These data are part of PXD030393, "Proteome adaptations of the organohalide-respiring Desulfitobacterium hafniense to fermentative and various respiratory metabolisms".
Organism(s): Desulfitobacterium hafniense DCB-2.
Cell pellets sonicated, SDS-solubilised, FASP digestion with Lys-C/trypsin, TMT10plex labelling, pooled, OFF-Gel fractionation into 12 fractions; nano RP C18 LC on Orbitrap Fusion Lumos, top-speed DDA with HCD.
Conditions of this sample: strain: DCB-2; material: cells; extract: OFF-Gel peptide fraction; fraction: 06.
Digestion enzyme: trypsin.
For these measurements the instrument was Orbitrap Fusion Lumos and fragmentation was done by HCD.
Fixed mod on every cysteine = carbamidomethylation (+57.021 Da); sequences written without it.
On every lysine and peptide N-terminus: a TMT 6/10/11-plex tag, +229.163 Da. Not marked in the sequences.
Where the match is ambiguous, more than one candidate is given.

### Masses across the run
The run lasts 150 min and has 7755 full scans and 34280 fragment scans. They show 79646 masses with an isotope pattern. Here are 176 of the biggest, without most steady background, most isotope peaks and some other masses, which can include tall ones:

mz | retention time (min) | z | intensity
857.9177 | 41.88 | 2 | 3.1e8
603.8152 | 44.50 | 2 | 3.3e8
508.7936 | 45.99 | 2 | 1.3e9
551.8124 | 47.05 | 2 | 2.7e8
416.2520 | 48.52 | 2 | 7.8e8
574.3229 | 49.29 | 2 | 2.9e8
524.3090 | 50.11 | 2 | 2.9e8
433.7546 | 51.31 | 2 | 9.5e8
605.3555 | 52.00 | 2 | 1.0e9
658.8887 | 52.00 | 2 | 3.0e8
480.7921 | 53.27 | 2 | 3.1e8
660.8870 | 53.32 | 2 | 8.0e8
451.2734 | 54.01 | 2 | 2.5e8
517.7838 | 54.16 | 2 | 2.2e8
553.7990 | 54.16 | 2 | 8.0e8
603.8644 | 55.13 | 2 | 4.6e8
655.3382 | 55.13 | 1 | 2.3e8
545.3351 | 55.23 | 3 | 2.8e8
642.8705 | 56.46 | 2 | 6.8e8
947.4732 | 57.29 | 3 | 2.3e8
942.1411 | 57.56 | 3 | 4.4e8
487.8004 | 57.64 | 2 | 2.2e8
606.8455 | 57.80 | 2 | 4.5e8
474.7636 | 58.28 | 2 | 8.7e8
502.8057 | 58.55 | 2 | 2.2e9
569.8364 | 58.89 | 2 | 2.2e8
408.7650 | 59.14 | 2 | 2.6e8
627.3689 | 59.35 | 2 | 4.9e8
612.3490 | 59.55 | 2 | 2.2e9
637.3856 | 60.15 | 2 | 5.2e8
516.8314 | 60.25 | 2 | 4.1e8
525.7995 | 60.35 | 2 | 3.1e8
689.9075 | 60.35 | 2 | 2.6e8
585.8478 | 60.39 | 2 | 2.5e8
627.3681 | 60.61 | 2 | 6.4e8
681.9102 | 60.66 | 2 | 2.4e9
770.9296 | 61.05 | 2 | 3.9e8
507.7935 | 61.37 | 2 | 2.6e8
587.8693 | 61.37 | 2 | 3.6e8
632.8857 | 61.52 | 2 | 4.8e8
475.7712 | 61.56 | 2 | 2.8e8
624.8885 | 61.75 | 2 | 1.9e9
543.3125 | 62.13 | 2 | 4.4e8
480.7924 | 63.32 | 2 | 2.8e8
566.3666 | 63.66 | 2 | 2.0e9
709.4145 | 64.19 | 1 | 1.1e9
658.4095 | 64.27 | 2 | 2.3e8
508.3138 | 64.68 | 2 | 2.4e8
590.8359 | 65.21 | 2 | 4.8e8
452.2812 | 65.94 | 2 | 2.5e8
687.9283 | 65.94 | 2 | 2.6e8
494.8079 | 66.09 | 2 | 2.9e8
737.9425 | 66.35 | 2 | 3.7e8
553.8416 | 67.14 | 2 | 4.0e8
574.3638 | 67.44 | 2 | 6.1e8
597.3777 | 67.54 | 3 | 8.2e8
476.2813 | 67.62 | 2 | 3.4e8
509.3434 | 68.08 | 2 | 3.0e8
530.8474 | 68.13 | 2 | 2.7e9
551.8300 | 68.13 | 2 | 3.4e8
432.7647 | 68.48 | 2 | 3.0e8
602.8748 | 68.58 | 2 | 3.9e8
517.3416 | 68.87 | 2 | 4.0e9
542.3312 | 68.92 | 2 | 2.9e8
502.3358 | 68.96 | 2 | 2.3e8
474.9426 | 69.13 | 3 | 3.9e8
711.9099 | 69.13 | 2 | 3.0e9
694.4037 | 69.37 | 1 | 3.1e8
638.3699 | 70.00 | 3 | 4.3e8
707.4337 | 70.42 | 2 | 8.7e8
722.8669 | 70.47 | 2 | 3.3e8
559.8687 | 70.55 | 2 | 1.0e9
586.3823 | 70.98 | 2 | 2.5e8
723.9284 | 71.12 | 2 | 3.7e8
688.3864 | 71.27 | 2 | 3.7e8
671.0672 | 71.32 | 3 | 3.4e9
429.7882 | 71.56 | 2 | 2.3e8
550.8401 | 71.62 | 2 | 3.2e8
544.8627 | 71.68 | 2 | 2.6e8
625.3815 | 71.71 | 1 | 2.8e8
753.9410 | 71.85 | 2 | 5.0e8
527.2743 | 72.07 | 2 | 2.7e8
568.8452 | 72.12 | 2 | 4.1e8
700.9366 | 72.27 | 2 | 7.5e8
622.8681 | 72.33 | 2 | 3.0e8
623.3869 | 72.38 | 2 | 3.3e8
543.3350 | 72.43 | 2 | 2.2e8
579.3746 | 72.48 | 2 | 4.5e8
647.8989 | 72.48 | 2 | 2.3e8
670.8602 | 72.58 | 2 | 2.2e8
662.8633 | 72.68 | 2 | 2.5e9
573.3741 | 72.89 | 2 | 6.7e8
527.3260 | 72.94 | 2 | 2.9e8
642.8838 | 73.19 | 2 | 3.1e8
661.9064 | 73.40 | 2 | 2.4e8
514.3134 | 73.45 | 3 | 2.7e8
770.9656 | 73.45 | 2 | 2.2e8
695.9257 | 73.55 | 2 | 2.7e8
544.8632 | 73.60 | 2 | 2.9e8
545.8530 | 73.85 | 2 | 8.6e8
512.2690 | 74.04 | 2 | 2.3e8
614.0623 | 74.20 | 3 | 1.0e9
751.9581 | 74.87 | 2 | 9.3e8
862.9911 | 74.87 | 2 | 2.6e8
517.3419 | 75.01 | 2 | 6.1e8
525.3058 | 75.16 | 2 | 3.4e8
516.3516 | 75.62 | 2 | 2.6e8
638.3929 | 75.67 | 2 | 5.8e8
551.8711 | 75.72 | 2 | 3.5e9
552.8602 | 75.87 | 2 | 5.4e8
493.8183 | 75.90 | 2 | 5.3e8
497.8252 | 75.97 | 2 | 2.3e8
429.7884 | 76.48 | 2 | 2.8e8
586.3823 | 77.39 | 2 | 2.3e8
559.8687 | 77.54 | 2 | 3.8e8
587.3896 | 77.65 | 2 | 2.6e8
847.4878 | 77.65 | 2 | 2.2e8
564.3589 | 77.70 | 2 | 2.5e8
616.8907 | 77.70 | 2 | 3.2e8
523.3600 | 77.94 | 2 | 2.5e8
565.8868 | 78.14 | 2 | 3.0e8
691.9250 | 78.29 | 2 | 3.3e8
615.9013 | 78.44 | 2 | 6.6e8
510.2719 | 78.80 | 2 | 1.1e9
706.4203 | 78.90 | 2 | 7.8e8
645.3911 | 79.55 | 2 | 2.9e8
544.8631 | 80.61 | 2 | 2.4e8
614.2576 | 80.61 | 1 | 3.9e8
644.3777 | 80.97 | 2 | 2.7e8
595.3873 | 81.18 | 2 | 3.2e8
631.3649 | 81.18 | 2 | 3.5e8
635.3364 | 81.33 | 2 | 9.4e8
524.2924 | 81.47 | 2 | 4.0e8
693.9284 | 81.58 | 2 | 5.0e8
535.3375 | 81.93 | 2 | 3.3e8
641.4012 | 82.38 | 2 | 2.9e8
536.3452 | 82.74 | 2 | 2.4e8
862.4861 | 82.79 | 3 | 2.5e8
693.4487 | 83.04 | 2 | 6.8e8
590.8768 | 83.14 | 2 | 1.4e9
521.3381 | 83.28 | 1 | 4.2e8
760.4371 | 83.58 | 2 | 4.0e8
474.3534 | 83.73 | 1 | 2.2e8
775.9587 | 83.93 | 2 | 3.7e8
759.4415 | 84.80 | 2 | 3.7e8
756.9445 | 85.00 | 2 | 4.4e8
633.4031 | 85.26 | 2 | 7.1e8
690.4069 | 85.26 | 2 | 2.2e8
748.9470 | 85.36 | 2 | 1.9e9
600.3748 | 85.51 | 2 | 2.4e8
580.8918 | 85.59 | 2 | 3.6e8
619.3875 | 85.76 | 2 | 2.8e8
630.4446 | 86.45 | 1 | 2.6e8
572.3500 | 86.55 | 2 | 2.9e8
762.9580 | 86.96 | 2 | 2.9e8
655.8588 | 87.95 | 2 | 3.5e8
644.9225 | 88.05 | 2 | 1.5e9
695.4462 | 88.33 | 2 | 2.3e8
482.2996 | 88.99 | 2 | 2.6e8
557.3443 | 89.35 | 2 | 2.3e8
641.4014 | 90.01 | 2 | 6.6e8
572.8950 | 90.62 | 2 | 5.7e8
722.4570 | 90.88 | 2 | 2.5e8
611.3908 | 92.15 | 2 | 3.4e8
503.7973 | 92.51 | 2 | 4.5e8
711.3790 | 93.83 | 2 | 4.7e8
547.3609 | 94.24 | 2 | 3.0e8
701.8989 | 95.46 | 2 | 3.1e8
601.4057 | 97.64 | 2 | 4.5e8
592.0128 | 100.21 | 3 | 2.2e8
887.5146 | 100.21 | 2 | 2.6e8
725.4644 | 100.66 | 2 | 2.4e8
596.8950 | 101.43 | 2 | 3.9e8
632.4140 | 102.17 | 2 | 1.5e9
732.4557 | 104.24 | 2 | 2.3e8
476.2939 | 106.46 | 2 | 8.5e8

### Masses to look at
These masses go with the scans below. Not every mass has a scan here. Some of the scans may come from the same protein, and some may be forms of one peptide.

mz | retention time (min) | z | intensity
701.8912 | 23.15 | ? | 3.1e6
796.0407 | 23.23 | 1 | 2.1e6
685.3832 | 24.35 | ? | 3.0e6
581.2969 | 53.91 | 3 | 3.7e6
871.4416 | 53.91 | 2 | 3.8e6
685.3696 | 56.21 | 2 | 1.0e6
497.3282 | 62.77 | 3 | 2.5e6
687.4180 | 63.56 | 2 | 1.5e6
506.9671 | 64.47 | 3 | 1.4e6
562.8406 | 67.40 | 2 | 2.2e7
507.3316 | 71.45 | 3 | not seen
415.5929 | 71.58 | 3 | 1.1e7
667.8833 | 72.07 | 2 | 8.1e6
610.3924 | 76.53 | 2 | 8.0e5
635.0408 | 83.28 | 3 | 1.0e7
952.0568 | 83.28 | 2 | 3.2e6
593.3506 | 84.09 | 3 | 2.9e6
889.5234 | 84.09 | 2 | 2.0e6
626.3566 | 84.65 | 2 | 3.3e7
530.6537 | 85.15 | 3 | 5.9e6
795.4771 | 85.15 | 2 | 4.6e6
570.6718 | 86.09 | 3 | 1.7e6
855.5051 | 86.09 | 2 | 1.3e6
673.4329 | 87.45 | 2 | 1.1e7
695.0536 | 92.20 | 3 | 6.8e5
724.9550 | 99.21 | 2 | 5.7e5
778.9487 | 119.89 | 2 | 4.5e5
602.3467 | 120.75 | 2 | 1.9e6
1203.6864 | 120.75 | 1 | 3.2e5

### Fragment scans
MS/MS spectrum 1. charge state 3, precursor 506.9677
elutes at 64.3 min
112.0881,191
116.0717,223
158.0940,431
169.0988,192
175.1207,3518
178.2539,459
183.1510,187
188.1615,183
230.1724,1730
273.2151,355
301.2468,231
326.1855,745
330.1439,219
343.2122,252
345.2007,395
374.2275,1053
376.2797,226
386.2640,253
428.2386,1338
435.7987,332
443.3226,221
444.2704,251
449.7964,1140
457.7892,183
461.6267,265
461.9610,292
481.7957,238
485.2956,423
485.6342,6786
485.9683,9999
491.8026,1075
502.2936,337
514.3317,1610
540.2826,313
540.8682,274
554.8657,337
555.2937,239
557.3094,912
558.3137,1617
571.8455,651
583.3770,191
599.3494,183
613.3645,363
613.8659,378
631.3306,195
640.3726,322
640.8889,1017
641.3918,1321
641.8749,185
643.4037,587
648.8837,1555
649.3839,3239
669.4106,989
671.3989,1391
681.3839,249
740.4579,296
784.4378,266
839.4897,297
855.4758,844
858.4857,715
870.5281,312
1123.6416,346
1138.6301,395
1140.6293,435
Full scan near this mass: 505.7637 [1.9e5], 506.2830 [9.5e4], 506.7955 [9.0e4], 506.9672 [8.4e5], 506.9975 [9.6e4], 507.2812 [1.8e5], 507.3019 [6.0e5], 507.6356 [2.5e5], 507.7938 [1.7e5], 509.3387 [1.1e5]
Peak identities: 112.0881 (R-17 immonium), 158.0940 (y1-17), 175.1207 (y1), 230.1724 (tag ion), 330.1439 (y3-17), 428.2386 (b2-64), 457.7892 (y6^2), 481.7957 (b4^2), 485.6342 (p-64^3), 485.9683 (p-64^3 isotope), 514.3317 (y7^2), 540.2826 (y5-17), 557.3094 (y5), 571.8455 (y8^2)
Best hit: M[+15.9949]N[+0.9840]IKPLGDR 75%

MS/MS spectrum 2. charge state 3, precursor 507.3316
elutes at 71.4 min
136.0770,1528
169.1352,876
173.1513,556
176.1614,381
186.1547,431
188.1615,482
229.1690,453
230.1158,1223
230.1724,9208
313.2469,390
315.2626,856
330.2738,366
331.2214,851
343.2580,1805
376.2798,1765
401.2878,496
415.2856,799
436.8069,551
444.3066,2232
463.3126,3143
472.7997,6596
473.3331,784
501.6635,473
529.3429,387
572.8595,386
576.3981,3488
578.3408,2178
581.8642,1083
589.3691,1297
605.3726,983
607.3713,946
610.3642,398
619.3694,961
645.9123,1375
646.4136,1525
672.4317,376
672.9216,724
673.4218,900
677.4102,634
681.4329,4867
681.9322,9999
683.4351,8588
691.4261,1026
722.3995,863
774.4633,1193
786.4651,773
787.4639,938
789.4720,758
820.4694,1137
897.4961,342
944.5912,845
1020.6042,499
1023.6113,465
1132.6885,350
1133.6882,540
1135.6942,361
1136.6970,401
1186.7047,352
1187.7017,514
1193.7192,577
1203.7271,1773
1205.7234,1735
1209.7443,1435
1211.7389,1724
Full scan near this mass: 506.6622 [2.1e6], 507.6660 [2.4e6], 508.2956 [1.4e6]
Peak identities: 230.1724 (tag ion), 315.2626 (a1), 343.2580 (b1), 376.2798 (y1), 415.2856 (b3^2), 463.3126 (y2), 472.7997 (b4^2), 529.3429 (b5^2), 572.8595 (b6^2), 576.3981 (y3), 589.3691 (y6^2), 673.4218 (y4-18), 691.4261 (y4), 820.4694 (y5), 944.5912 (b4)
Best hit: LKEDLSK 99%

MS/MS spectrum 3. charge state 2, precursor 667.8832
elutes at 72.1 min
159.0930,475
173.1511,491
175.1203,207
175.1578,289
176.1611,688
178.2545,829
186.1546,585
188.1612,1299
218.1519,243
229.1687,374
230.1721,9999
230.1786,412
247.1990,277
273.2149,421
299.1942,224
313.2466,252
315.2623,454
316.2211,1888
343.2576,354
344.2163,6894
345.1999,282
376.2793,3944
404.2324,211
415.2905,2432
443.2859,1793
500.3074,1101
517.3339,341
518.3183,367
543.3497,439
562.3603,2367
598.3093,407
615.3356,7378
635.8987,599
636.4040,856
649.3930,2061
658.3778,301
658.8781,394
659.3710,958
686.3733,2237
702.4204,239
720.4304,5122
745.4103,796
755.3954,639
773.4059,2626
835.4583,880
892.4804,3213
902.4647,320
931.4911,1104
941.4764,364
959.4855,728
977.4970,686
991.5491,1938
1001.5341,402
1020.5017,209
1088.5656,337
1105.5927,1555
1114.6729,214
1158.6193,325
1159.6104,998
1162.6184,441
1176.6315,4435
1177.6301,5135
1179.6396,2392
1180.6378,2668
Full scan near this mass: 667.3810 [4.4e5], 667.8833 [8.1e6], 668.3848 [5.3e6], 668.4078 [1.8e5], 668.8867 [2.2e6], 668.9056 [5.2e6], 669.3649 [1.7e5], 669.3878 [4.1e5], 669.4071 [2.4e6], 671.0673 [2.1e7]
Peak identities: 159.0930 (W immonium), 230.1721 (tag ion), 316.2211 (a1), 344.2163 (b1), 376.2793 (y1), 415.2905 (a2), 443.2859 (b2), 500.3074 (b3), 562.3603 (y2), 598.3093 (b4-17), 615.3356 (b4), 649.3930 (y3), 658.3778 (a5), 658.8781 (p-18^2), 659.3710 (p-17^2), 686.3733 (b5), 702.4204 (y4-18), 720.4304 (y4), 745.4103 (a6), 755.3954 (b6-18), 773.4059 (b6), 835.4583 (y5), 892.4804 (y6), 931.4911 (a7), 941.4764 (b7-18), 959.4855 (b7), 991.5491 (y7)
Best hit: NVGDASWK 99%

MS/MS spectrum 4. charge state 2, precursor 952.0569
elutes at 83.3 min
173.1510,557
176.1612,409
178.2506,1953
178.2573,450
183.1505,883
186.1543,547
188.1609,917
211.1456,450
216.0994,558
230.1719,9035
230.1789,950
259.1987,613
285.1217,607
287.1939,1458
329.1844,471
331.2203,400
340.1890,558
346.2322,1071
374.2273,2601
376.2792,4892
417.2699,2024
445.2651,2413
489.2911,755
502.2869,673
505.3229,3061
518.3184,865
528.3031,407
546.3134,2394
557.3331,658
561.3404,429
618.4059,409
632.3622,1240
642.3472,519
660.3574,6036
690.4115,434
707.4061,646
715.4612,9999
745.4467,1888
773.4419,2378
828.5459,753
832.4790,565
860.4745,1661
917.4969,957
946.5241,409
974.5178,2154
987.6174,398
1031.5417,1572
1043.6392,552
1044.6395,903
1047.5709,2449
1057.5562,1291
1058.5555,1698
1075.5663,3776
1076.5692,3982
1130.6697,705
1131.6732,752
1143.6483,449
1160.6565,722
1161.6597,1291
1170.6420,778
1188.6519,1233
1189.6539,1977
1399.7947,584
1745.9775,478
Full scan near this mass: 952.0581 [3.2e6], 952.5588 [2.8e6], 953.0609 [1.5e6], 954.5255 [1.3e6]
Peak identities: 183.1505 (IP-28 internal), 211.1456 (IP internal), 216.0994 (TN internal), 230.1719 (tag ion), 259.1987 (a1), 287.1939 (b1), 329.1844 (TNL internal), 340.1890 (PIE internal), 346.2322 (a2), 374.2273 (b2), 376.2792 (y1), 417.2699 (a3), 445.2651 (b3), 505.3229 (y2), 518.3184 (a4), 528.3031 (b4-18), 546.3134 (b4), 618.4059 (y3), 632.3622 (a5), 642.3472 (b5-18), 660.3574 (b5), 715.4612 (y4), 745.4467 (a6), 773.4419 (b6), 828.5459 (y5), 832.4790 (a7), 860.4745 (b7), 917.4969 (b8), 946.5241 (a9), 974.5178 (b9), 1043.6392 (y8), 1047.5709 (a10), 1057.5562 (b10-18), 1058.5555 (b10-18 isotope), 1075.5663 (b10), 1076.5692 (b10 isotope), 1130.6697 (y9), 1131.6732 (y9 isotope), 1160.6565 (a11), 1170.6420 (b11-18), 1188.6519 (b11)
Best hit: GSATNLSGGTIPIEK 99%

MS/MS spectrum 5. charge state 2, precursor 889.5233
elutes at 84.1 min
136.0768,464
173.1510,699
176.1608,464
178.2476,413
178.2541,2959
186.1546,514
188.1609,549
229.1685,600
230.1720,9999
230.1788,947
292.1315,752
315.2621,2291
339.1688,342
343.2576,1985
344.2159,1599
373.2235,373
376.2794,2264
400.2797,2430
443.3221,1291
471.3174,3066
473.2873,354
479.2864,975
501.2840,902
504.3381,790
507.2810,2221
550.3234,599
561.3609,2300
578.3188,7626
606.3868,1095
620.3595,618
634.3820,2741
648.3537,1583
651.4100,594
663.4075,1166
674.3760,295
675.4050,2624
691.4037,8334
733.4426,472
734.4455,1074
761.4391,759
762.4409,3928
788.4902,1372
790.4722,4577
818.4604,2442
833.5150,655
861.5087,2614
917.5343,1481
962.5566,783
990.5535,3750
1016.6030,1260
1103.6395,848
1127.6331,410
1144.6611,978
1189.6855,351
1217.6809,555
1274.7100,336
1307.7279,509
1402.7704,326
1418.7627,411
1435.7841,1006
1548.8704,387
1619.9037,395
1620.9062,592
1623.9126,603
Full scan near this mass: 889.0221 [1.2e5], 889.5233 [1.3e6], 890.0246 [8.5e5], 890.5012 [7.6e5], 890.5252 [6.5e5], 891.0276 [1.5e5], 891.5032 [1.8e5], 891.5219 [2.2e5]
Peak identities: 136.0768 (Y immonium), 230.1720 (tag ion), 292.1315 (YQ internal), 315.2621 (a1), 343.2576 (b1), 376.2794 (y1), 400.2797 (b2), 443.3221 (a3), 471.3174 (b3), 504.3381 (y2), 561.3609 (y3), 606.3868 (a4), 634.3820 (b4), 675.4050 (y4), 734.4455 (a5), 762.4409 (b5), 788.4902 (y5), 833.5150 (a6), 861.5087 (b6), 917.5343 (y6), 962.5566 (a7), 990.5535 (b7), 1016.6030 (y7), 1103.6395 (b8), 1127.6331 (y8-17), 1144.6611 (y8), 1189.6855 (a9), 1217.6809 (b9), 1274.7100 (b10), 1307.7279 (y9), 1402.7704 (b11), 1418.7627 (y11-17), 1435.7841 (y11)
Best hit: IGAYQVEINGQK 99%

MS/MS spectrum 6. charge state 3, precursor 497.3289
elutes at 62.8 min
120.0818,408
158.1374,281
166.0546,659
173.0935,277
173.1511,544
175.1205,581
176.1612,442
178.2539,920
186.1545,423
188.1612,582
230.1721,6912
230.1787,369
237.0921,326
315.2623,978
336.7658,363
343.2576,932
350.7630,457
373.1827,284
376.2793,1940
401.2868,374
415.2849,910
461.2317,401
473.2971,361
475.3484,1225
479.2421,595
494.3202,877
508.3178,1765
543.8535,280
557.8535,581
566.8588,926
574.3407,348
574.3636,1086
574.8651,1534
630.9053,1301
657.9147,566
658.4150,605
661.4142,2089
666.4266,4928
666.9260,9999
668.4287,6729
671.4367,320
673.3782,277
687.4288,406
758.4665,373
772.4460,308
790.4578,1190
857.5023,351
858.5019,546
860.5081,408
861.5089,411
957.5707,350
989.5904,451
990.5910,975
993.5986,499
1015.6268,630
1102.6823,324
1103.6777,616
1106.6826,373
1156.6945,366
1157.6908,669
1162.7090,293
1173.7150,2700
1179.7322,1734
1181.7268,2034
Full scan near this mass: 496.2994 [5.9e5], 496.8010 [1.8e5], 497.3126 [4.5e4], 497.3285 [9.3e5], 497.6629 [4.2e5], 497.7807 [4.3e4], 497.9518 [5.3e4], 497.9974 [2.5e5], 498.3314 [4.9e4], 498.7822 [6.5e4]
Peak identities: 230.1721 (tag ion), 315.2623 (a1), 343.2576 (b1), 350.7630 (b2^2), 376.2793 (y1), 415.2849 (b3^2), 475.3484 (y2), 508.3178 (b5^2), 557.8535 (b6^2), 574.3636 (y6^2), 574.8651 (y6^2 isotope), 661.4142 (y4), 772.4460 (y5-18), 790.4578 (y5), 1015.6268 (b5)
Best hit: IKEGEVK 99%

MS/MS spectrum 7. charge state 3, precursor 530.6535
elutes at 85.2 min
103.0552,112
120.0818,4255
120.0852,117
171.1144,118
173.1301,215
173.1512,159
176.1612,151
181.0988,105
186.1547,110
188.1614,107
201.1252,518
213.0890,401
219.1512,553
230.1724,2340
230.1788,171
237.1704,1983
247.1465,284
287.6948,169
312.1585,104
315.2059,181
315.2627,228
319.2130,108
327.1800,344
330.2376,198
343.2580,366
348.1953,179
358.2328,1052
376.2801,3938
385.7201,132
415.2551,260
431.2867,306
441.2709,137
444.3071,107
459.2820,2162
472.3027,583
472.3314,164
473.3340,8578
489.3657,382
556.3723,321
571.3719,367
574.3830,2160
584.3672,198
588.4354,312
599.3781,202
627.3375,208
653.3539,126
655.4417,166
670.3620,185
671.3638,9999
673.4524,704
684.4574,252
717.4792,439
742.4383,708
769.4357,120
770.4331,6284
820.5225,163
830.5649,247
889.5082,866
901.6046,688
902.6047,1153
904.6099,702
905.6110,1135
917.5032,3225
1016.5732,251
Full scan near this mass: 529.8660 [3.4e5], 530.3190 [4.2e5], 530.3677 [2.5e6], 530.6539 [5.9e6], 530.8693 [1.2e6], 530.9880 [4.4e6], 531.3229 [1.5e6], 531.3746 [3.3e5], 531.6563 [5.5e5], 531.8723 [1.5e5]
Peak identities: 120.0818 (F immonium), 173.1301 (VT-28 internal), 201.1252 (VT internal), 213.0890 (PD internal), 219.1512 (VF-28 internal), 230.1724 (tag ion), 237.1704 (y2^2), 247.1465 (VF internal), 287.6948 (y3^2), 312.1585 (PDV internal), 330.2376 (a1), 348.1953 (FVT internal), 358.2328 (b1), 376.2801 (y1), 431.2867 (a2), 441.2709 (b2-18), 459.2820 (b2), 473.3340 (y2), 556.3723 (y3-18), 574.3830 (y3), 653.3539 (b4-18), 655.4417 (y4-18), 671.3638 (b4), 673.4524 (y4), 742.4383 (a5), 770.4331 (b5), 820.5225 (y5), 889.5082 (a6), 917.5032 (b6), 1016.5732 (b7)
Best hit: QTPDVFVTPK 99%

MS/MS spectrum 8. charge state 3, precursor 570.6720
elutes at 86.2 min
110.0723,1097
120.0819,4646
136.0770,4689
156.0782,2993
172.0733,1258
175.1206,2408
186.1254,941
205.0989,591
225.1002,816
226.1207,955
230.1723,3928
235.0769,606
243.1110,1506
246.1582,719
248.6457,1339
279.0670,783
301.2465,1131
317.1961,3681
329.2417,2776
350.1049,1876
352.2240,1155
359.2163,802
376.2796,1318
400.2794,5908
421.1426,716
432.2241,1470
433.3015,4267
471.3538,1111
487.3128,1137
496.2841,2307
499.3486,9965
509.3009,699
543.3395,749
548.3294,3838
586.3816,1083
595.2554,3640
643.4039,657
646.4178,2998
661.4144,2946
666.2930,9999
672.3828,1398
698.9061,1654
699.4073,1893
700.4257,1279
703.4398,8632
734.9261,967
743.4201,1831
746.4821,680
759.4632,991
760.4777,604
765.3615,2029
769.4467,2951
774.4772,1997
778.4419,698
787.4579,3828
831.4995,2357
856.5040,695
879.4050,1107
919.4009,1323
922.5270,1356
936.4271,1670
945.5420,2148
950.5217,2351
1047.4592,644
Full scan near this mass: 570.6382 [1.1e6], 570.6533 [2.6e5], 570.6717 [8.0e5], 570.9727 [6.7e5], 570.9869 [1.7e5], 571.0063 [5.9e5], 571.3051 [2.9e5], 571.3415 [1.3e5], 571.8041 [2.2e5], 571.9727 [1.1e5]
Peak identities: 136.0770 (Y immonium), 230.1723 (tag ion), 301.2465 (a1), 329.2417 (b1), 376.2796 (y1), 433.3015 (y2), 487.3128 (b3), 548.3294 (y3), 586.3816 (b4), 643.4039 (b5), 661.4144 (y4), 700.4257 (b6), 759.4632 (a7), 760.4777 (y5), 769.4467 (b7-18), 787.4579 (b7), 922.5270 (a8), 950.5217 (b8)
Best hit: VGTVGGSYVLN[+0.9840]GK 99%

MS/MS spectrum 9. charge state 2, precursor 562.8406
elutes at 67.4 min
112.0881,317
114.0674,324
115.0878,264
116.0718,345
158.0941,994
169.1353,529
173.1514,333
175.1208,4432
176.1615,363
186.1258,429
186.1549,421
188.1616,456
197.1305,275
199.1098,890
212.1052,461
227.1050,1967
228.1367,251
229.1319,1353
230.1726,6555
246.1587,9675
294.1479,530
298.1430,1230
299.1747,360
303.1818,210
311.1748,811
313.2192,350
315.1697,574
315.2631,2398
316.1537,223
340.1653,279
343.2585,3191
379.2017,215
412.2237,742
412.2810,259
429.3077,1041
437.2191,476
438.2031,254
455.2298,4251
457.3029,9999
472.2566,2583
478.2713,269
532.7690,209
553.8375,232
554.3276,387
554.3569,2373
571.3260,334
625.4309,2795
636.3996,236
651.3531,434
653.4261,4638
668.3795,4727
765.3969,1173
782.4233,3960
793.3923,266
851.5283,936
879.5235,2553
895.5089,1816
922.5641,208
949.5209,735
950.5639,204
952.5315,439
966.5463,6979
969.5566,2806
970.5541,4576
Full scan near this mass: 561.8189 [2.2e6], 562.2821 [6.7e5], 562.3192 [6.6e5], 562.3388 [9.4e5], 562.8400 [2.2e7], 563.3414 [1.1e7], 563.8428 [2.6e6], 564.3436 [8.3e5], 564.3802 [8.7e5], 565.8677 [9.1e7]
Peak identities: 112.0881 (R-17 immonium), 158.0941 (y1-17), 169.1353 (PV-28 internal), 175.1208 (y1), 197.1305 (PV internal), 199.1098 (PE-28 internal), 212.1052 (NP internal), 227.1050 (PE internal), 229.1319 (y2-17), 230.1726 (tag ion), 246.1587 (y2), 298.1430 (PEA internal), 311.1748 (NPV internal), 315.2631 (a1), 343.2585 (b1), 429.3077 (a2), 455.2298 (y4-17), 457.3029 (b2), 472.2566 (y4), 553.8375 (p-18^2), 554.3276 (p-17^2), 554.3569 (b3), 571.3260 (y5), 625.4309 (a4), 636.3996 (b4-17), 651.3531 (y6-17), 653.4261 (b4), 668.3795 (y6), 765.3969 (y7-17), 782.4233 (y7), 851.5283 (a6), 879.5235 (b6), 922.5641 (a7), 950.5639 (b7)
Best hit: LNPVPEAR 99%

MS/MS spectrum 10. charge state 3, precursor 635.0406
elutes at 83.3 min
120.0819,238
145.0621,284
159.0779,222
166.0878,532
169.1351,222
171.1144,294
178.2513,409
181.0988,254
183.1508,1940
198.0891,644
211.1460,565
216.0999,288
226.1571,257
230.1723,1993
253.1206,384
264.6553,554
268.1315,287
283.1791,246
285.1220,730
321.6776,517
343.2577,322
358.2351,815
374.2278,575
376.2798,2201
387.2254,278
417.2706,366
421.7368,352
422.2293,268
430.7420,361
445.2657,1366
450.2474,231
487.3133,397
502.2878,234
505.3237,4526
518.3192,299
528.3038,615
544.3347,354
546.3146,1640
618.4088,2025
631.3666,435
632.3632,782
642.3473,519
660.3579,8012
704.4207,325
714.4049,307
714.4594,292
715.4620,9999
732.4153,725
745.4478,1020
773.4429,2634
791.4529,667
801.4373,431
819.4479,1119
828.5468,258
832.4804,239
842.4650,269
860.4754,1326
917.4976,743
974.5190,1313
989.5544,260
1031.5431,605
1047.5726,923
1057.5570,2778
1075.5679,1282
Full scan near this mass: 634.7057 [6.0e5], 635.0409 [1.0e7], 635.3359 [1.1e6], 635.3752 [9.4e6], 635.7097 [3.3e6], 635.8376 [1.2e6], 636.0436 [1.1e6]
Same neutral mass as scan 4, at another charge and at about the same time. Recurring here: that scan's b8, b9, b10, y1, y2, y3, y4 and y5.
Peak identities: 145.0621 (SG internal), 159.0779 (SA internal), 183.1508 (IP-28 internal), 198.0891 (TN-18 internal), 211.1460 (IP internal), 216.0999 (TN internal), 230.1723 (tag ion), 358.2351 (y4^2), 374.2278 (b2), 376.2798 (y1), 417.2706 (a3), 445.2657 (b3), 487.3133 (y2-18), 505.3237 (y2), 518.3192 (a4), 528.3038 (b4-18), 546.3146 (b4), 618.4088 (y3), 632.3632 (a5), 642.3473 (b5-18), 660.3579 (b5), 715.4620 (y4), 745.4478 (a6), 773.4429 (b6), 828.5468 (y5), 832.4804 (a7), 842.4650 (b7-18), 860.4754 (b7), 917.4976 (b8), 974.5190 (b9), 1047.5726 (a10), 1057.5570 (b10-18), 1075.5679 (b10)
Best hit: GSATNLSGGTIPIEK 99%

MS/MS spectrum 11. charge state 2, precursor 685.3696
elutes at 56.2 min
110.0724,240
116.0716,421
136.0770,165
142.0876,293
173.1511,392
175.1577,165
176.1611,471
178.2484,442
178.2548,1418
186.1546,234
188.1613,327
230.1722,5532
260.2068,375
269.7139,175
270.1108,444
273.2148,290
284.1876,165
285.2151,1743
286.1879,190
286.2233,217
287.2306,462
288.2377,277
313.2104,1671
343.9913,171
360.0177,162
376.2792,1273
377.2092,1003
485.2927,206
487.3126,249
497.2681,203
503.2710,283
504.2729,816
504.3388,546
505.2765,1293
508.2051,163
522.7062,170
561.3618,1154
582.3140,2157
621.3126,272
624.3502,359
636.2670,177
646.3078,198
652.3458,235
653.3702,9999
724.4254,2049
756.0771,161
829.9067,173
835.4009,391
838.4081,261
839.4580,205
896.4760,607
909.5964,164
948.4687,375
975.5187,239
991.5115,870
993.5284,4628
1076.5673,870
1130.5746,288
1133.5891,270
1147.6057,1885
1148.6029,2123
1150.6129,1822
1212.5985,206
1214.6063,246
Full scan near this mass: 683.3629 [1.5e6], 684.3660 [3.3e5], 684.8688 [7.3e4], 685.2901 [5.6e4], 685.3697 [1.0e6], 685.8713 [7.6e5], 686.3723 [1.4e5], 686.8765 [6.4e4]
Peak identities: 136.0770 (Y immonium), 230.1722 (tag ion), 270.1108 (PGD internal), 376.2792 (y1), 377.2092 (b1), 487.3126 (y2-17), 497.2681 (y7^2), 504.3388 (y2), 561.3618 (y3), 582.3140 (b4-64), 646.3078 (b4), 653.3702 (p-64^2), 724.4254 (y4), 839.4580 (y5), 896.4760 (y6), 975.5187 (y7-18), 993.5284 (y7)
Best hit: M[+15.9949]PGDYGQK 99%

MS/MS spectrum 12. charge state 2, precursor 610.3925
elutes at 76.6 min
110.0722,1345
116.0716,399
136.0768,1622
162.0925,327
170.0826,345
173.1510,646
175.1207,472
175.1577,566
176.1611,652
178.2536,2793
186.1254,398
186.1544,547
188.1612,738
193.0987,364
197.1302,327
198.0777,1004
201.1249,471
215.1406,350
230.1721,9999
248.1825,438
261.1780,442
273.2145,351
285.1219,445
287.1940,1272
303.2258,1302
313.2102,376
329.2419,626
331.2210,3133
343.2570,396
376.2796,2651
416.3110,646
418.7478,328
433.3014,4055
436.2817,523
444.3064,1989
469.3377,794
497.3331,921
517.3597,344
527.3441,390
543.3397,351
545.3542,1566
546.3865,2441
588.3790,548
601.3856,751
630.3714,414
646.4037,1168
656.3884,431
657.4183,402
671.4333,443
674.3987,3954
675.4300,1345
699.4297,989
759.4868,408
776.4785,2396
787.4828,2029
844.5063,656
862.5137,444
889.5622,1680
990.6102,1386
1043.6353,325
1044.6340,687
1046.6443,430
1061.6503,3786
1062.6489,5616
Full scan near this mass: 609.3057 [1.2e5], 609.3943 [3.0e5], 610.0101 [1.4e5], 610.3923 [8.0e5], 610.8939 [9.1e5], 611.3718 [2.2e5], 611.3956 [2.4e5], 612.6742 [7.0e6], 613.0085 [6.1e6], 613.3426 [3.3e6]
Peak identities: 197.1302 (LT-18 internal), 215.1406 (LT internal), 230.1721 (tag ion), 303.2258 (a1), 331.2210 (b1), 376.2796 (y1), 416.3110 (a2), 433.3014 (y2), 436.2817 (y6-18^2), 444.3064 (b2), 517.3597 (a3), 527.3441 (b3-18), 545.3542 (b3), 546.3865 (y3), 601.3856 (p-18^2), 646.4037 (a4), 656.3884 (b4-18), 657.4183 (y4-18), 674.3987 (b4), 675.4300 (y4), 759.4868 (a5), 776.4785 (y5), 787.4828 (b5), 844.5063 (b6), 889.5622 (y6)
Best hit: TLTEIGK 99%

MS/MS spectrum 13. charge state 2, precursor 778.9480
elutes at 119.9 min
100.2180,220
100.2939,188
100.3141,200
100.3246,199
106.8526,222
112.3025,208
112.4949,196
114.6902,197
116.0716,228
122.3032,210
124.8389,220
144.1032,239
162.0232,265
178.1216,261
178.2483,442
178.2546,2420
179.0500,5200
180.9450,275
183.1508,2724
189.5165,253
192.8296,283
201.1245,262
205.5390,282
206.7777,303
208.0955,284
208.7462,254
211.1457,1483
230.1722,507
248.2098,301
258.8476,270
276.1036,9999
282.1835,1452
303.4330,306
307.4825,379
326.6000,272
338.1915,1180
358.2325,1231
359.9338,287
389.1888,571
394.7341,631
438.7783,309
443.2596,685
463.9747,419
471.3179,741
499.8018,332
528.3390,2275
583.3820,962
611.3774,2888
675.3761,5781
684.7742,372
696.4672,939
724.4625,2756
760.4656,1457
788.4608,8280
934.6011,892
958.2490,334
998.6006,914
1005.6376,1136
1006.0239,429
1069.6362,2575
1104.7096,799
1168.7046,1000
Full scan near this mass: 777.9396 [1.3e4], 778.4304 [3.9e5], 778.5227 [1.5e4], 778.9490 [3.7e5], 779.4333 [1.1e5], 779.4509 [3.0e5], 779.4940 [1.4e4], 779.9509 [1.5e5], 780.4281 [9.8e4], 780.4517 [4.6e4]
Peak identities: 179.0500 (y1), 183.1508 (IP-28 internal), 211.1457 (IP internal), 230.1722 (tag ion), 276.1036 (y2), 282.1835 (PIA internal), 358.2325 (b1), 389.1888 (y3), 471.3179 (b2), 528.3390 (b3), 611.3774 (b4-64), 675.3761 (b4), 724.4625 (b5-64), 760.4656 (a5), 788.4608 (b5), 934.6011 (b7-64), 998.6006 (b7), 1005.6376 (b8-64), 1069.6362 (b8), 1104.7096 (b9-64), 1168.7046 (b9)
Best hit: QLGM[+15.9949]IPIAVLPC 99%

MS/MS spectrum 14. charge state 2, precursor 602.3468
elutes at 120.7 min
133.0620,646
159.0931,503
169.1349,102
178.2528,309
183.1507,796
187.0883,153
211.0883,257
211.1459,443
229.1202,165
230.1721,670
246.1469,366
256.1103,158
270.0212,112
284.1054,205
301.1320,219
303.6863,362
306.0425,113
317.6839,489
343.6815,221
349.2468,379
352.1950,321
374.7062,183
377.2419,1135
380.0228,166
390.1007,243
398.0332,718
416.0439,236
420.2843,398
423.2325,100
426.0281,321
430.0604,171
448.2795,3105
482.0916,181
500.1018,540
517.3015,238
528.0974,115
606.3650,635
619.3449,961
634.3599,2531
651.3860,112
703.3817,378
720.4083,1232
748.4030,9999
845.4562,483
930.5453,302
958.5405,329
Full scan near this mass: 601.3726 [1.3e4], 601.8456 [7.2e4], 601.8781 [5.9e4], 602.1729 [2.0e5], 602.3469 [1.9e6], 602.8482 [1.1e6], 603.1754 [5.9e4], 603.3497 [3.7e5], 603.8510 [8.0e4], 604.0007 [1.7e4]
Peak identities: 133.0620 (y1), 159.0931 (W immonium), 183.1507 (PL-28 internal), 211.1459 (PL internal), 229.1202 (y2-17), 230.1721 (tag ion), 246.1469 (y2), 301.1320 (WN internal), 349.2468 (a1), 377.2419 (b1), 420.2843 (a2), 448.2795 (b2), 606.3650 (a3), 634.3599 (b3), 720.4083 (a4), 748.4030 (b4), 845.4562 (b5), 930.5453 (a6), 958.5405 (b6)
Best hit: FAWNPLIN 99%

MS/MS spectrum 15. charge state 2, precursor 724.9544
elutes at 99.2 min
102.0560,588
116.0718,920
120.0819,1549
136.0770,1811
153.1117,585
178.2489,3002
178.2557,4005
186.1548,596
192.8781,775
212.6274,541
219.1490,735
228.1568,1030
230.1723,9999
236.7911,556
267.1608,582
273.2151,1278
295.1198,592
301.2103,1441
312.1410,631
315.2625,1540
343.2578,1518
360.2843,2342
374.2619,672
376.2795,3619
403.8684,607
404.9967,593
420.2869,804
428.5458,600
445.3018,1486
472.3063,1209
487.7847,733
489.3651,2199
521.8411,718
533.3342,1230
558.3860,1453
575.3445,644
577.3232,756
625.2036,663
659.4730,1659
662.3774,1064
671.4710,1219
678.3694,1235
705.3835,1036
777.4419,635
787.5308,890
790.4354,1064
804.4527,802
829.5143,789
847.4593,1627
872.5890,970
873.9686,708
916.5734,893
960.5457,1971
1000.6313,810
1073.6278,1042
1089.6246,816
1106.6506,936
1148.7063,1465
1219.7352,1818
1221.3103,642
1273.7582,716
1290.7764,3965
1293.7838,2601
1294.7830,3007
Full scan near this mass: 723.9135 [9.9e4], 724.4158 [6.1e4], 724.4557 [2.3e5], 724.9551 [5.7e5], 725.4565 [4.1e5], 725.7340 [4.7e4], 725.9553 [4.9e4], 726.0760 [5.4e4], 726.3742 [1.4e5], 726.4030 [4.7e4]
Peak identities: 102.0560 (E immonium), 230.1723 (tag ion), 315.2625 (a1), 343.2578 (b1), 376.2795 (y1), 489.3651 (y2), 533.3342 (b2), 659.4730 (y4), 662.3774 (b3), 787.5308 (y5), 790.4354 (b4), 847.4593 (b5), 916.5734 (y6), 960.5457 (b6), 1073.6278 (b7), 1089.6246 (y7-17), 1106.6506 (y7)
Best hit: LW[+3.9949]EQGLLK 90%

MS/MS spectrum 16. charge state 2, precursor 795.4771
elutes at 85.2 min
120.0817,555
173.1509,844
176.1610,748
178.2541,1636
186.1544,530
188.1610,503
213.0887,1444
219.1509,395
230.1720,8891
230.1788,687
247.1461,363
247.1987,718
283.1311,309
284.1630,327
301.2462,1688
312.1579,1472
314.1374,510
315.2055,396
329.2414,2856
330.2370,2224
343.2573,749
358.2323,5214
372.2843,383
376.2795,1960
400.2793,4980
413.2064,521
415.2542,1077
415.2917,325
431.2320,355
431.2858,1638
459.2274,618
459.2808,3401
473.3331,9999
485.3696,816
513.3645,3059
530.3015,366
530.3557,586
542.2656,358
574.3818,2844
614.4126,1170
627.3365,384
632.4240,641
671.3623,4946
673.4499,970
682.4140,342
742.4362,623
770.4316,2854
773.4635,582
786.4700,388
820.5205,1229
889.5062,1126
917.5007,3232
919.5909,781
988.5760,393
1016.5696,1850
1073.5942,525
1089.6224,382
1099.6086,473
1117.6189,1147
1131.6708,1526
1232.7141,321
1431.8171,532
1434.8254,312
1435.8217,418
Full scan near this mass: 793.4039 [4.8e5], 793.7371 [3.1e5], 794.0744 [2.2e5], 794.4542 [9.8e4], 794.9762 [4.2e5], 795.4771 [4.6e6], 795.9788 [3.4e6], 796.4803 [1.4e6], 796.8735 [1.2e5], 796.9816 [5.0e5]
The same neutral mass as scan 7, in a different charge state and at about the same time. Recurring here: that scan's b5, b6, b7, y1, y2, y3, y4 and y5.
Peak identities: 120.0817 (F immonium), 213.0887 (PD internal), 219.1509 (VF-28 internal), 230.1720 (tag ion), 247.1461 (VF internal), 312.1579 (PDV internal), 314.1374 (TPD internal), 330.2370 (a1), 358.2323 (b1), 376.2795 (y1), 413.2064 (TPDV internal), 431.2858 (a2), 459.2274 (PDVF internal), 459.2808 (b2), 473.3331 (y2), 574.3818 (y3), 671.3623 (b4), 673.4499 (y4), 742.4362 (a5), 770.4316 (b5), 786.4700 (p-18^2), 820.5205 (y5), 889.5062 (a6), 917.5007 (b6), 919.5909 (y6), 988.5760 (a7), 1016.5696 (b7), 1089.6224 (a8), 1099.6086 (b8-18), 1117.6189 (b8), 1131.6708 (y8), 1232.7141 (y9)
Best hit: QTPDVFVTPK 99%

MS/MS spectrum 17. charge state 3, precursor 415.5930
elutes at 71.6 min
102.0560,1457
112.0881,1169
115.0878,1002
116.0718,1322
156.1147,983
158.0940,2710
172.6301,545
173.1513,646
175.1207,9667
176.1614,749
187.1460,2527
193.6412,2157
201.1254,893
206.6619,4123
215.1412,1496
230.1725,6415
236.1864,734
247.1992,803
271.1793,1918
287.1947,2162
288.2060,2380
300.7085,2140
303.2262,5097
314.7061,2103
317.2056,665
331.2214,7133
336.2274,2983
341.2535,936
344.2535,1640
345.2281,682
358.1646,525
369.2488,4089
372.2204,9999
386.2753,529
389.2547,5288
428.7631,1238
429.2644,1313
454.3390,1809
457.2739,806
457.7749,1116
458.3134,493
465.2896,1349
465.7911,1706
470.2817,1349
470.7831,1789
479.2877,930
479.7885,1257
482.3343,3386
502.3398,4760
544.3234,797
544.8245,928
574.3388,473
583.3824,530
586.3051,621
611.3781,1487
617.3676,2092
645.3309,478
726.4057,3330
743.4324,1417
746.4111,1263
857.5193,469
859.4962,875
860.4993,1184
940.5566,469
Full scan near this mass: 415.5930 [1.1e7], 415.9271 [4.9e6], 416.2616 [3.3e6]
Peak identities: 102.0560 (E immonium), 112.0881 (R-17 immonium), 158.0940 (y1-17), 175.1207 (y1), 187.1460 (LT-28 internal), 193.6412 (b1^2), 215.1412 (LT internal), 230.1725 (tag ion), 271.1793 (y2-17), 288.2060 (y2), 314.7061 (b3^2), 358.1646 (IED internal), 372.2204 (b4^2), 386.2753 (b1), 389.2547 (y3), 428.7631 (b5^2), 429.2644 (b5^2 isotope), 470.2817 (b6-18^2), 479.2877 (b6^2), 482.3343 (b2-17), 502.3398 (y4), 611.3781 (b3-17), 617.3676 (y5), 726.4057 (b4-17), 743.4324 (b4), 746.4111 (y6), 859.4962 (y7)
Best hit: RIEDLTLR 99%

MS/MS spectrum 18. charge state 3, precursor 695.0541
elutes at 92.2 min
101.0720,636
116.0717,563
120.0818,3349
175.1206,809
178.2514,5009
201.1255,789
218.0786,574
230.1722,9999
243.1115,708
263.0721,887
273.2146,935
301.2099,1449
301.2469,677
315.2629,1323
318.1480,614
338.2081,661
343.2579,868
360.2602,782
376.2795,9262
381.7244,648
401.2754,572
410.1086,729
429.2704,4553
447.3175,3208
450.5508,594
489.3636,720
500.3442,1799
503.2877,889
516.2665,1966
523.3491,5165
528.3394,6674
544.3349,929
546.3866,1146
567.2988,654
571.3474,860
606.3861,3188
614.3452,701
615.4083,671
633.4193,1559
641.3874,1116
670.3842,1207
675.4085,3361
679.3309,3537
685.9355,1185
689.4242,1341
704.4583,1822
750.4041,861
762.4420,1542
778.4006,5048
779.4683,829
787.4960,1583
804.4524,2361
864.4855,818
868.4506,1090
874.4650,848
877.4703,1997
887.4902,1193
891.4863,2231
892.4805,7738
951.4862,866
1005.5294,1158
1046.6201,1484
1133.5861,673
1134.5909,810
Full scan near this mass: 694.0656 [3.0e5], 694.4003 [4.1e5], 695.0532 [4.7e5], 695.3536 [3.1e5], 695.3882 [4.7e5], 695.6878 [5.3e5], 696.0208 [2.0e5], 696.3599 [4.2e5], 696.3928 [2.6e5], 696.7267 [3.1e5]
Peak identities: 101.0720 (Q immonium), 230.1722 (tag ion), 376.2795 (y1), 447.3175 (y2), 516.2665 (b3), 546.3866 (y3), 615.4083 (y4-18), 633.4193 (y4), 679.3309 (b4), 704.4583 (y5), 750.4041 (a5), 778.4006 (b5), 787.4960 (y6-64), 874.4650 (b6-17), 891.4863 (b6), 1005.5294 (b7), 1133.5861 (b8), 1134.5909 (b8 isotope)
Best hit: NGDYVLNQVM[+15.9949]ASVAK 99%

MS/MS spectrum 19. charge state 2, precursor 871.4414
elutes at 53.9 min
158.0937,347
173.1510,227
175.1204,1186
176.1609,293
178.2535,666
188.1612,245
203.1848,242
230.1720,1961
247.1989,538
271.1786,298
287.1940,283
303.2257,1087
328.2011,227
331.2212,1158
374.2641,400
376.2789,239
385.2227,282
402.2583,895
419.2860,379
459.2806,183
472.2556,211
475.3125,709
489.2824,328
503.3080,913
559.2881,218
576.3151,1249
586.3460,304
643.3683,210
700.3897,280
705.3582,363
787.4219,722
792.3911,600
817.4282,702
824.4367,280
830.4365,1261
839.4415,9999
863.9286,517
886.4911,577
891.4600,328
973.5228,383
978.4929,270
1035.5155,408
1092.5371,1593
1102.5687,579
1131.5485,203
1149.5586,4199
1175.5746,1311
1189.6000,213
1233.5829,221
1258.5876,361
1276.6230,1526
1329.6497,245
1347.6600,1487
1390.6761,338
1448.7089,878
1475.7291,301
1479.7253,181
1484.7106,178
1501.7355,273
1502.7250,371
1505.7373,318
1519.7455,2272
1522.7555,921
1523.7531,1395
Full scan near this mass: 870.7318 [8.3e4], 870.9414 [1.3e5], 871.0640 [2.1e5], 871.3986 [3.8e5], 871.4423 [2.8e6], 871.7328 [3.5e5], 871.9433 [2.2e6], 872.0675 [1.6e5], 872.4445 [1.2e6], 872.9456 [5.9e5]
Peak identities: 158.0937 (y1-17), 175.1204 (y1), 230.1720 (tag ion), 271.1786 (y2-17), 303.2257 (a1), 328.2011 (y3-17), 331.2212 (b1), 374.2641 (a2), 385.2227 (y4-17), 402.2583 (b2), 472.2556 (y5-17), 475.3125 (a3), 489.2824 (y5), 503.3080 (b3), 559.2881 (y6-17), 576.3151 (y6), 586.3460 (b4-64), 643.3683 (b5-64), 700.3897 (b6-64), 705.3582 (y7), 787.4219 (b7-64), 792.3911 (y8), 839.4415 (p-64^2), 886.4911 (b8-64), 891.4600 (y9), 973.5228 (b9-64), 978.4929 (y10), 1035.5155 (y11), 1092.5371 (y12), 1102.5687 (b10-64), 1175.5746 (y13-64), 1189.6000 (b11-64), 1276.6230 (y14-64), 1347.6600 (y15-64), 1390.6761 (b14-64)
Best hit: TATM[+15.9949]GGSVSESSGGLR 99%

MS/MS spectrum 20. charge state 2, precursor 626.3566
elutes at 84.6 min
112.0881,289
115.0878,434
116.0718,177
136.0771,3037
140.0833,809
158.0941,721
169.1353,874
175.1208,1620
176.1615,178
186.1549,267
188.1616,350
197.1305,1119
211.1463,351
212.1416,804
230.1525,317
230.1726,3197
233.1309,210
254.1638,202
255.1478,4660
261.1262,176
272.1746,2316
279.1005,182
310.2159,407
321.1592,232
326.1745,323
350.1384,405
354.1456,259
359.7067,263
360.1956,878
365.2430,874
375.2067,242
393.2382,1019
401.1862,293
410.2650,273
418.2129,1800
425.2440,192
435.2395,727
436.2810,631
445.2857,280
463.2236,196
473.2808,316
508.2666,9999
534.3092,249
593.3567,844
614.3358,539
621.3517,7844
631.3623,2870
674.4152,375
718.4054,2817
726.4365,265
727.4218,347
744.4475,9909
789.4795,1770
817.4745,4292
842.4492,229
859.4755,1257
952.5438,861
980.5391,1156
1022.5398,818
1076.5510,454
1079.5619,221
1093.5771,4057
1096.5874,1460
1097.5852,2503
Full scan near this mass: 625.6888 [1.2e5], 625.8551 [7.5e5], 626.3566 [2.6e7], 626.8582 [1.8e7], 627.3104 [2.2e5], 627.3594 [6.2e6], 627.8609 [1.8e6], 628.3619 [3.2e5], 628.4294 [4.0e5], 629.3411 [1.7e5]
Peak identities: 112.0881 (R-17 immonium), 136.0771 (Y immonium), 158.0941 (y1-17), 169.1353 (PV-28 internal), 175.1208 (y1), 197.1305 (PV internal), 211.1463 (LP internal), 230.1726 (tag ion), 233.1309 (YP-28 internal), 254.1638 (y2-18), 255.1478 (y2-17), 261.1262 (YP internal), 272.1746 (y2), 310.2159 (LPV internal), 326.1745 (DLP internal), 360.1956 (PVY internal), 365.2430 (a1), 393.2382 (b1), 418.2129 (y3-17), 425.2440 (DLPV internal), 435.2395 (y3), 473.2808 (LPVY internal), 508.2666 (b2), 534.3092 (y4), 593.3567 (a3), 614.3358 (y5-17), 621.3517 (b3), 631.3623 (y5), 718.4054 (b4), 727.4218 (y6-17), 744.4475 (y6), 789.4795 (a5), 817.4745 (b5), 842.4492 (y7-17), 859.4755 (y7), 952.5438 (a6), 980.5391 (b6)
Best hit: YDLPVYPR 99%

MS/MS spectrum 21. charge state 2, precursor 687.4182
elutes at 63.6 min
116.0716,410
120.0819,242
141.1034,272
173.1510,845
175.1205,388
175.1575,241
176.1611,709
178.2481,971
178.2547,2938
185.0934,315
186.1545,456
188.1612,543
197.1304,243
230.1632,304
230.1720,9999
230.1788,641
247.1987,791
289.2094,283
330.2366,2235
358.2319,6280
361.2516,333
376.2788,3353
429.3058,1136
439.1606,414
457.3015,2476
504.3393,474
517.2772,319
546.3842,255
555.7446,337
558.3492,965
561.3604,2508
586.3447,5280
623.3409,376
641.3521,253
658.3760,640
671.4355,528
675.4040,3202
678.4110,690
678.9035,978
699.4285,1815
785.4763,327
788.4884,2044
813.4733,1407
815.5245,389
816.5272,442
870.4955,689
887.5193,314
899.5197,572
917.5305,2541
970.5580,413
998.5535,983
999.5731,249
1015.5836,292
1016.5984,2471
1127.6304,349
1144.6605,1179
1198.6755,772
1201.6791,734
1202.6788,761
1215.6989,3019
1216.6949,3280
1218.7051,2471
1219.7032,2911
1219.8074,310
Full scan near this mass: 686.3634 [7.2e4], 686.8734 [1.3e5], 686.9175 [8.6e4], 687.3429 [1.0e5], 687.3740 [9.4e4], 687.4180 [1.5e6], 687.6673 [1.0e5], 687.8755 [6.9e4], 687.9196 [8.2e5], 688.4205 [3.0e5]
Relative to scan 5, this peptide measures about 404.21 Da lighter. Recurring here: that scan's y1, y2, y3, y4, y5, y6 and y7. Moved by the same mass: that scan's b5 to 358.2319 (b1 here), b6 to 457.3015 (b2 here), b7 to 586.3447 (b3 here), b8 to 699.4285 (b4 here), b9 to 813.4733 (b5 here).
Peak identities: 230.1720 (tag ion), 330.2366 (a1), 358.2319 (b1), 376.2788 (y1), 429.3058 (a2), 457.3015 (b2), 504.3393 (y2), 558.3492 (a3), 561.3604 (y3), 586.3447 (b3), 658.3760 (y4-17), 671.4355 (a4), 675.4040 (y4), 678.4110 (p-18^2), 678.9035 (p-17^2), 699.4285 (b4), 785.4763 (a5), 788.4884 (y5), 813.4733 (b5), 870.4955 (b6), 899.5197 (y6-18), 917.5305 (y6), 970.5580 (a7), 998.5535 (b7), 999.5731 (y7-17), 1016.5984 (y7)
Best hit: QVEINGQK 99%

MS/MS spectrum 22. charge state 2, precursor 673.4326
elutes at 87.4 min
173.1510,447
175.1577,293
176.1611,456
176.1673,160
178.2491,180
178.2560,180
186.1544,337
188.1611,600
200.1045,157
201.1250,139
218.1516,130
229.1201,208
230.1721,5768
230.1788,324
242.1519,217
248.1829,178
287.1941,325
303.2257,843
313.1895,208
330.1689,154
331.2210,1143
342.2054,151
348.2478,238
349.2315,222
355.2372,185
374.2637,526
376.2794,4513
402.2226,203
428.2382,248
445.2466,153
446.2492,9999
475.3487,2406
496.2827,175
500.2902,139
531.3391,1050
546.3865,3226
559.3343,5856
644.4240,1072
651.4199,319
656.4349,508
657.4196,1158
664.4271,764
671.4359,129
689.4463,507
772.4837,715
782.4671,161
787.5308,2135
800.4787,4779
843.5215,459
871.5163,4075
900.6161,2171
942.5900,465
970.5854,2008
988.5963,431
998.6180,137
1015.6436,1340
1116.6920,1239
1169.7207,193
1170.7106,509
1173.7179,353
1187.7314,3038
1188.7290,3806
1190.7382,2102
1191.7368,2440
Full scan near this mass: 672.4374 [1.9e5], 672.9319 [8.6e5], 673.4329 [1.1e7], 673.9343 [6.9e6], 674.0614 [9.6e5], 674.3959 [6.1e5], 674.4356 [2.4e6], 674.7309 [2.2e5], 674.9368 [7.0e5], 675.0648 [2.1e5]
Peak identities: 200.1045 (QA internal), 201.1250 (DL-28 internal), 229.1201 (DL internal), 230.1721 (tag ion), 242.1519 (IQ internal), 303.2257 (a1), 313.1895 (IQA internal), 331.2210 (b1), 342.2054 (DLI internal), 355.2372 (LIQ internal), 376.2794 (y1), 428.2382 (b2-18), 446.2492 (b2), 475.3487 (y2), 531.3391 (a3), 546.3865 (y3), 559.3343 (b3), 656.4349 (y4-18), 657.4196 (y4-17), 664.4271 (p-18^2), 772.4837 (a5), 782.4671 (b5-18), 787.5308 (y5), 800.4787 (b5), 843.5215 (a6), 871.5163 (b6), 900.6161 (y6), 942.5900 (a7), 970.5854 (b7), 998.6180 (y7-17), 1015.6436 (y7)
Best hit: TDLIQAVK 99%

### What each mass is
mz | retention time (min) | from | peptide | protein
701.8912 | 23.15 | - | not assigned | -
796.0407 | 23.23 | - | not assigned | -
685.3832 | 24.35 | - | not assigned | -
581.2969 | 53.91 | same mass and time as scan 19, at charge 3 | TATM[+15.9949]GGSVSESSGGLR | FAD linked oxidase domain protein (B8FWM1)
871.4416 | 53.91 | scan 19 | TATM[+15.9949]GGSVSESSGGLR | FAD linked oxidase domain protein (B8FWM1)
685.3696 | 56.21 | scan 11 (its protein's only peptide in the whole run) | M[+15.9949]PGDYGQK | glgB (rests on one peptide)
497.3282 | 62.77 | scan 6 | IKEGEVK | infB
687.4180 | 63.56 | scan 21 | QVEINGQK | infB
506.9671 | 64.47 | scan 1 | M[+15.9949]N[+0.9840]IKPLGDR (uncertain) | groES, if the peptide is right
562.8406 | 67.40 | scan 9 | LNPVPEAR | FAD linked oxidase domain protein (B8FWM1)
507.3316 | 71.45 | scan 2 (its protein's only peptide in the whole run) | LKEDLSK | DUF881 domain-containing protein (B8FZD2) (rests on one peptide)
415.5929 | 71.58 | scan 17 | RIEDLTLR | Putative signal transduction protein with CBS and DRTGG domains (B8FTK3)
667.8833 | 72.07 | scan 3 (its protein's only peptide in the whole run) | NVGDASWK | Cupin 2 conserved barrel domain protein (B8G124) (rests on one peptide)
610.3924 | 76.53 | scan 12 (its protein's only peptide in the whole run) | TLTEIGK | Transcriptional regulator, MarR family (B8FW64) (rests on one peptide)
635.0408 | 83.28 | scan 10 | GSATNLSGGTIPIEK | FAD linked oxidase domain protein (B8FWM1)
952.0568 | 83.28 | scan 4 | GSATNLSGGTIPIEK | FAD linked oxidase domain protein (B8FWM1)
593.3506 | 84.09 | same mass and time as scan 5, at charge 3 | IGAYQVEINGQK | infB
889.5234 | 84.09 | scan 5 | IGAYQVEINGQK | infB
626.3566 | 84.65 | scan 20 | YDLPVYPR | FAD linked oxidase domain protein (B8FWM1)
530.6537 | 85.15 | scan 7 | QTPDVFVTPK | FAD linked oxidase domain protein (B8FWM1)
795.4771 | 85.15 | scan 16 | QTPDVFVTPK | FAD linked oxidase domain protein (B8FWM1)
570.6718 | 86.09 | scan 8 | VGTVGGSYVLN[+0.9840]GK | infB
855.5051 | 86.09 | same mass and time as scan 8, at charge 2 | VGTVGGSYVLN[+0.9840]GK | infB
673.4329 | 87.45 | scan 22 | TDLIQAVK | Aluminium resistance family protein (B8FWD7)
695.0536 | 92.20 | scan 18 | NGDYVLNQVM[+15.9949]ASVAK | Citrate lyase alpha chain (B8FTX1)
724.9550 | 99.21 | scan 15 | LW[+3.9949]EQGLLK | Aluminium resistance family protein (B8FWD7)
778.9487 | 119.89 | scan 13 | QLGM[+15.9949]IPIAVLPC | Dhaf_1245
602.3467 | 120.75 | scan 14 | FAWNPLIN | atpF
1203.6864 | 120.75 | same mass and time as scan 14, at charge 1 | FAWNPLIN | atpF

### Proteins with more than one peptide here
- Scans 4, 7, 9, 10, 16, 19 and 20: 5 peptides of FAD linked oxidase domain protein (Dhaf_4518, B8FWM1). These scans cover residues 40-49, 64-86, 139-154 and 214-221 of its 462 residues.
- Scans 5, 6, 8 and 21: 4 peptides of Translation initiation factor IF-2 (infB, Q24UI6). These scans cover residues 510-521, 763-769 and 891-903 of its 971 residues.
- Scans 15 and 22: 2 peptides of Aluminium resistance family protein (Dhaf_2723, B8FWD7). These scans cover residues 319-326 and 413-420 of its 420 residues.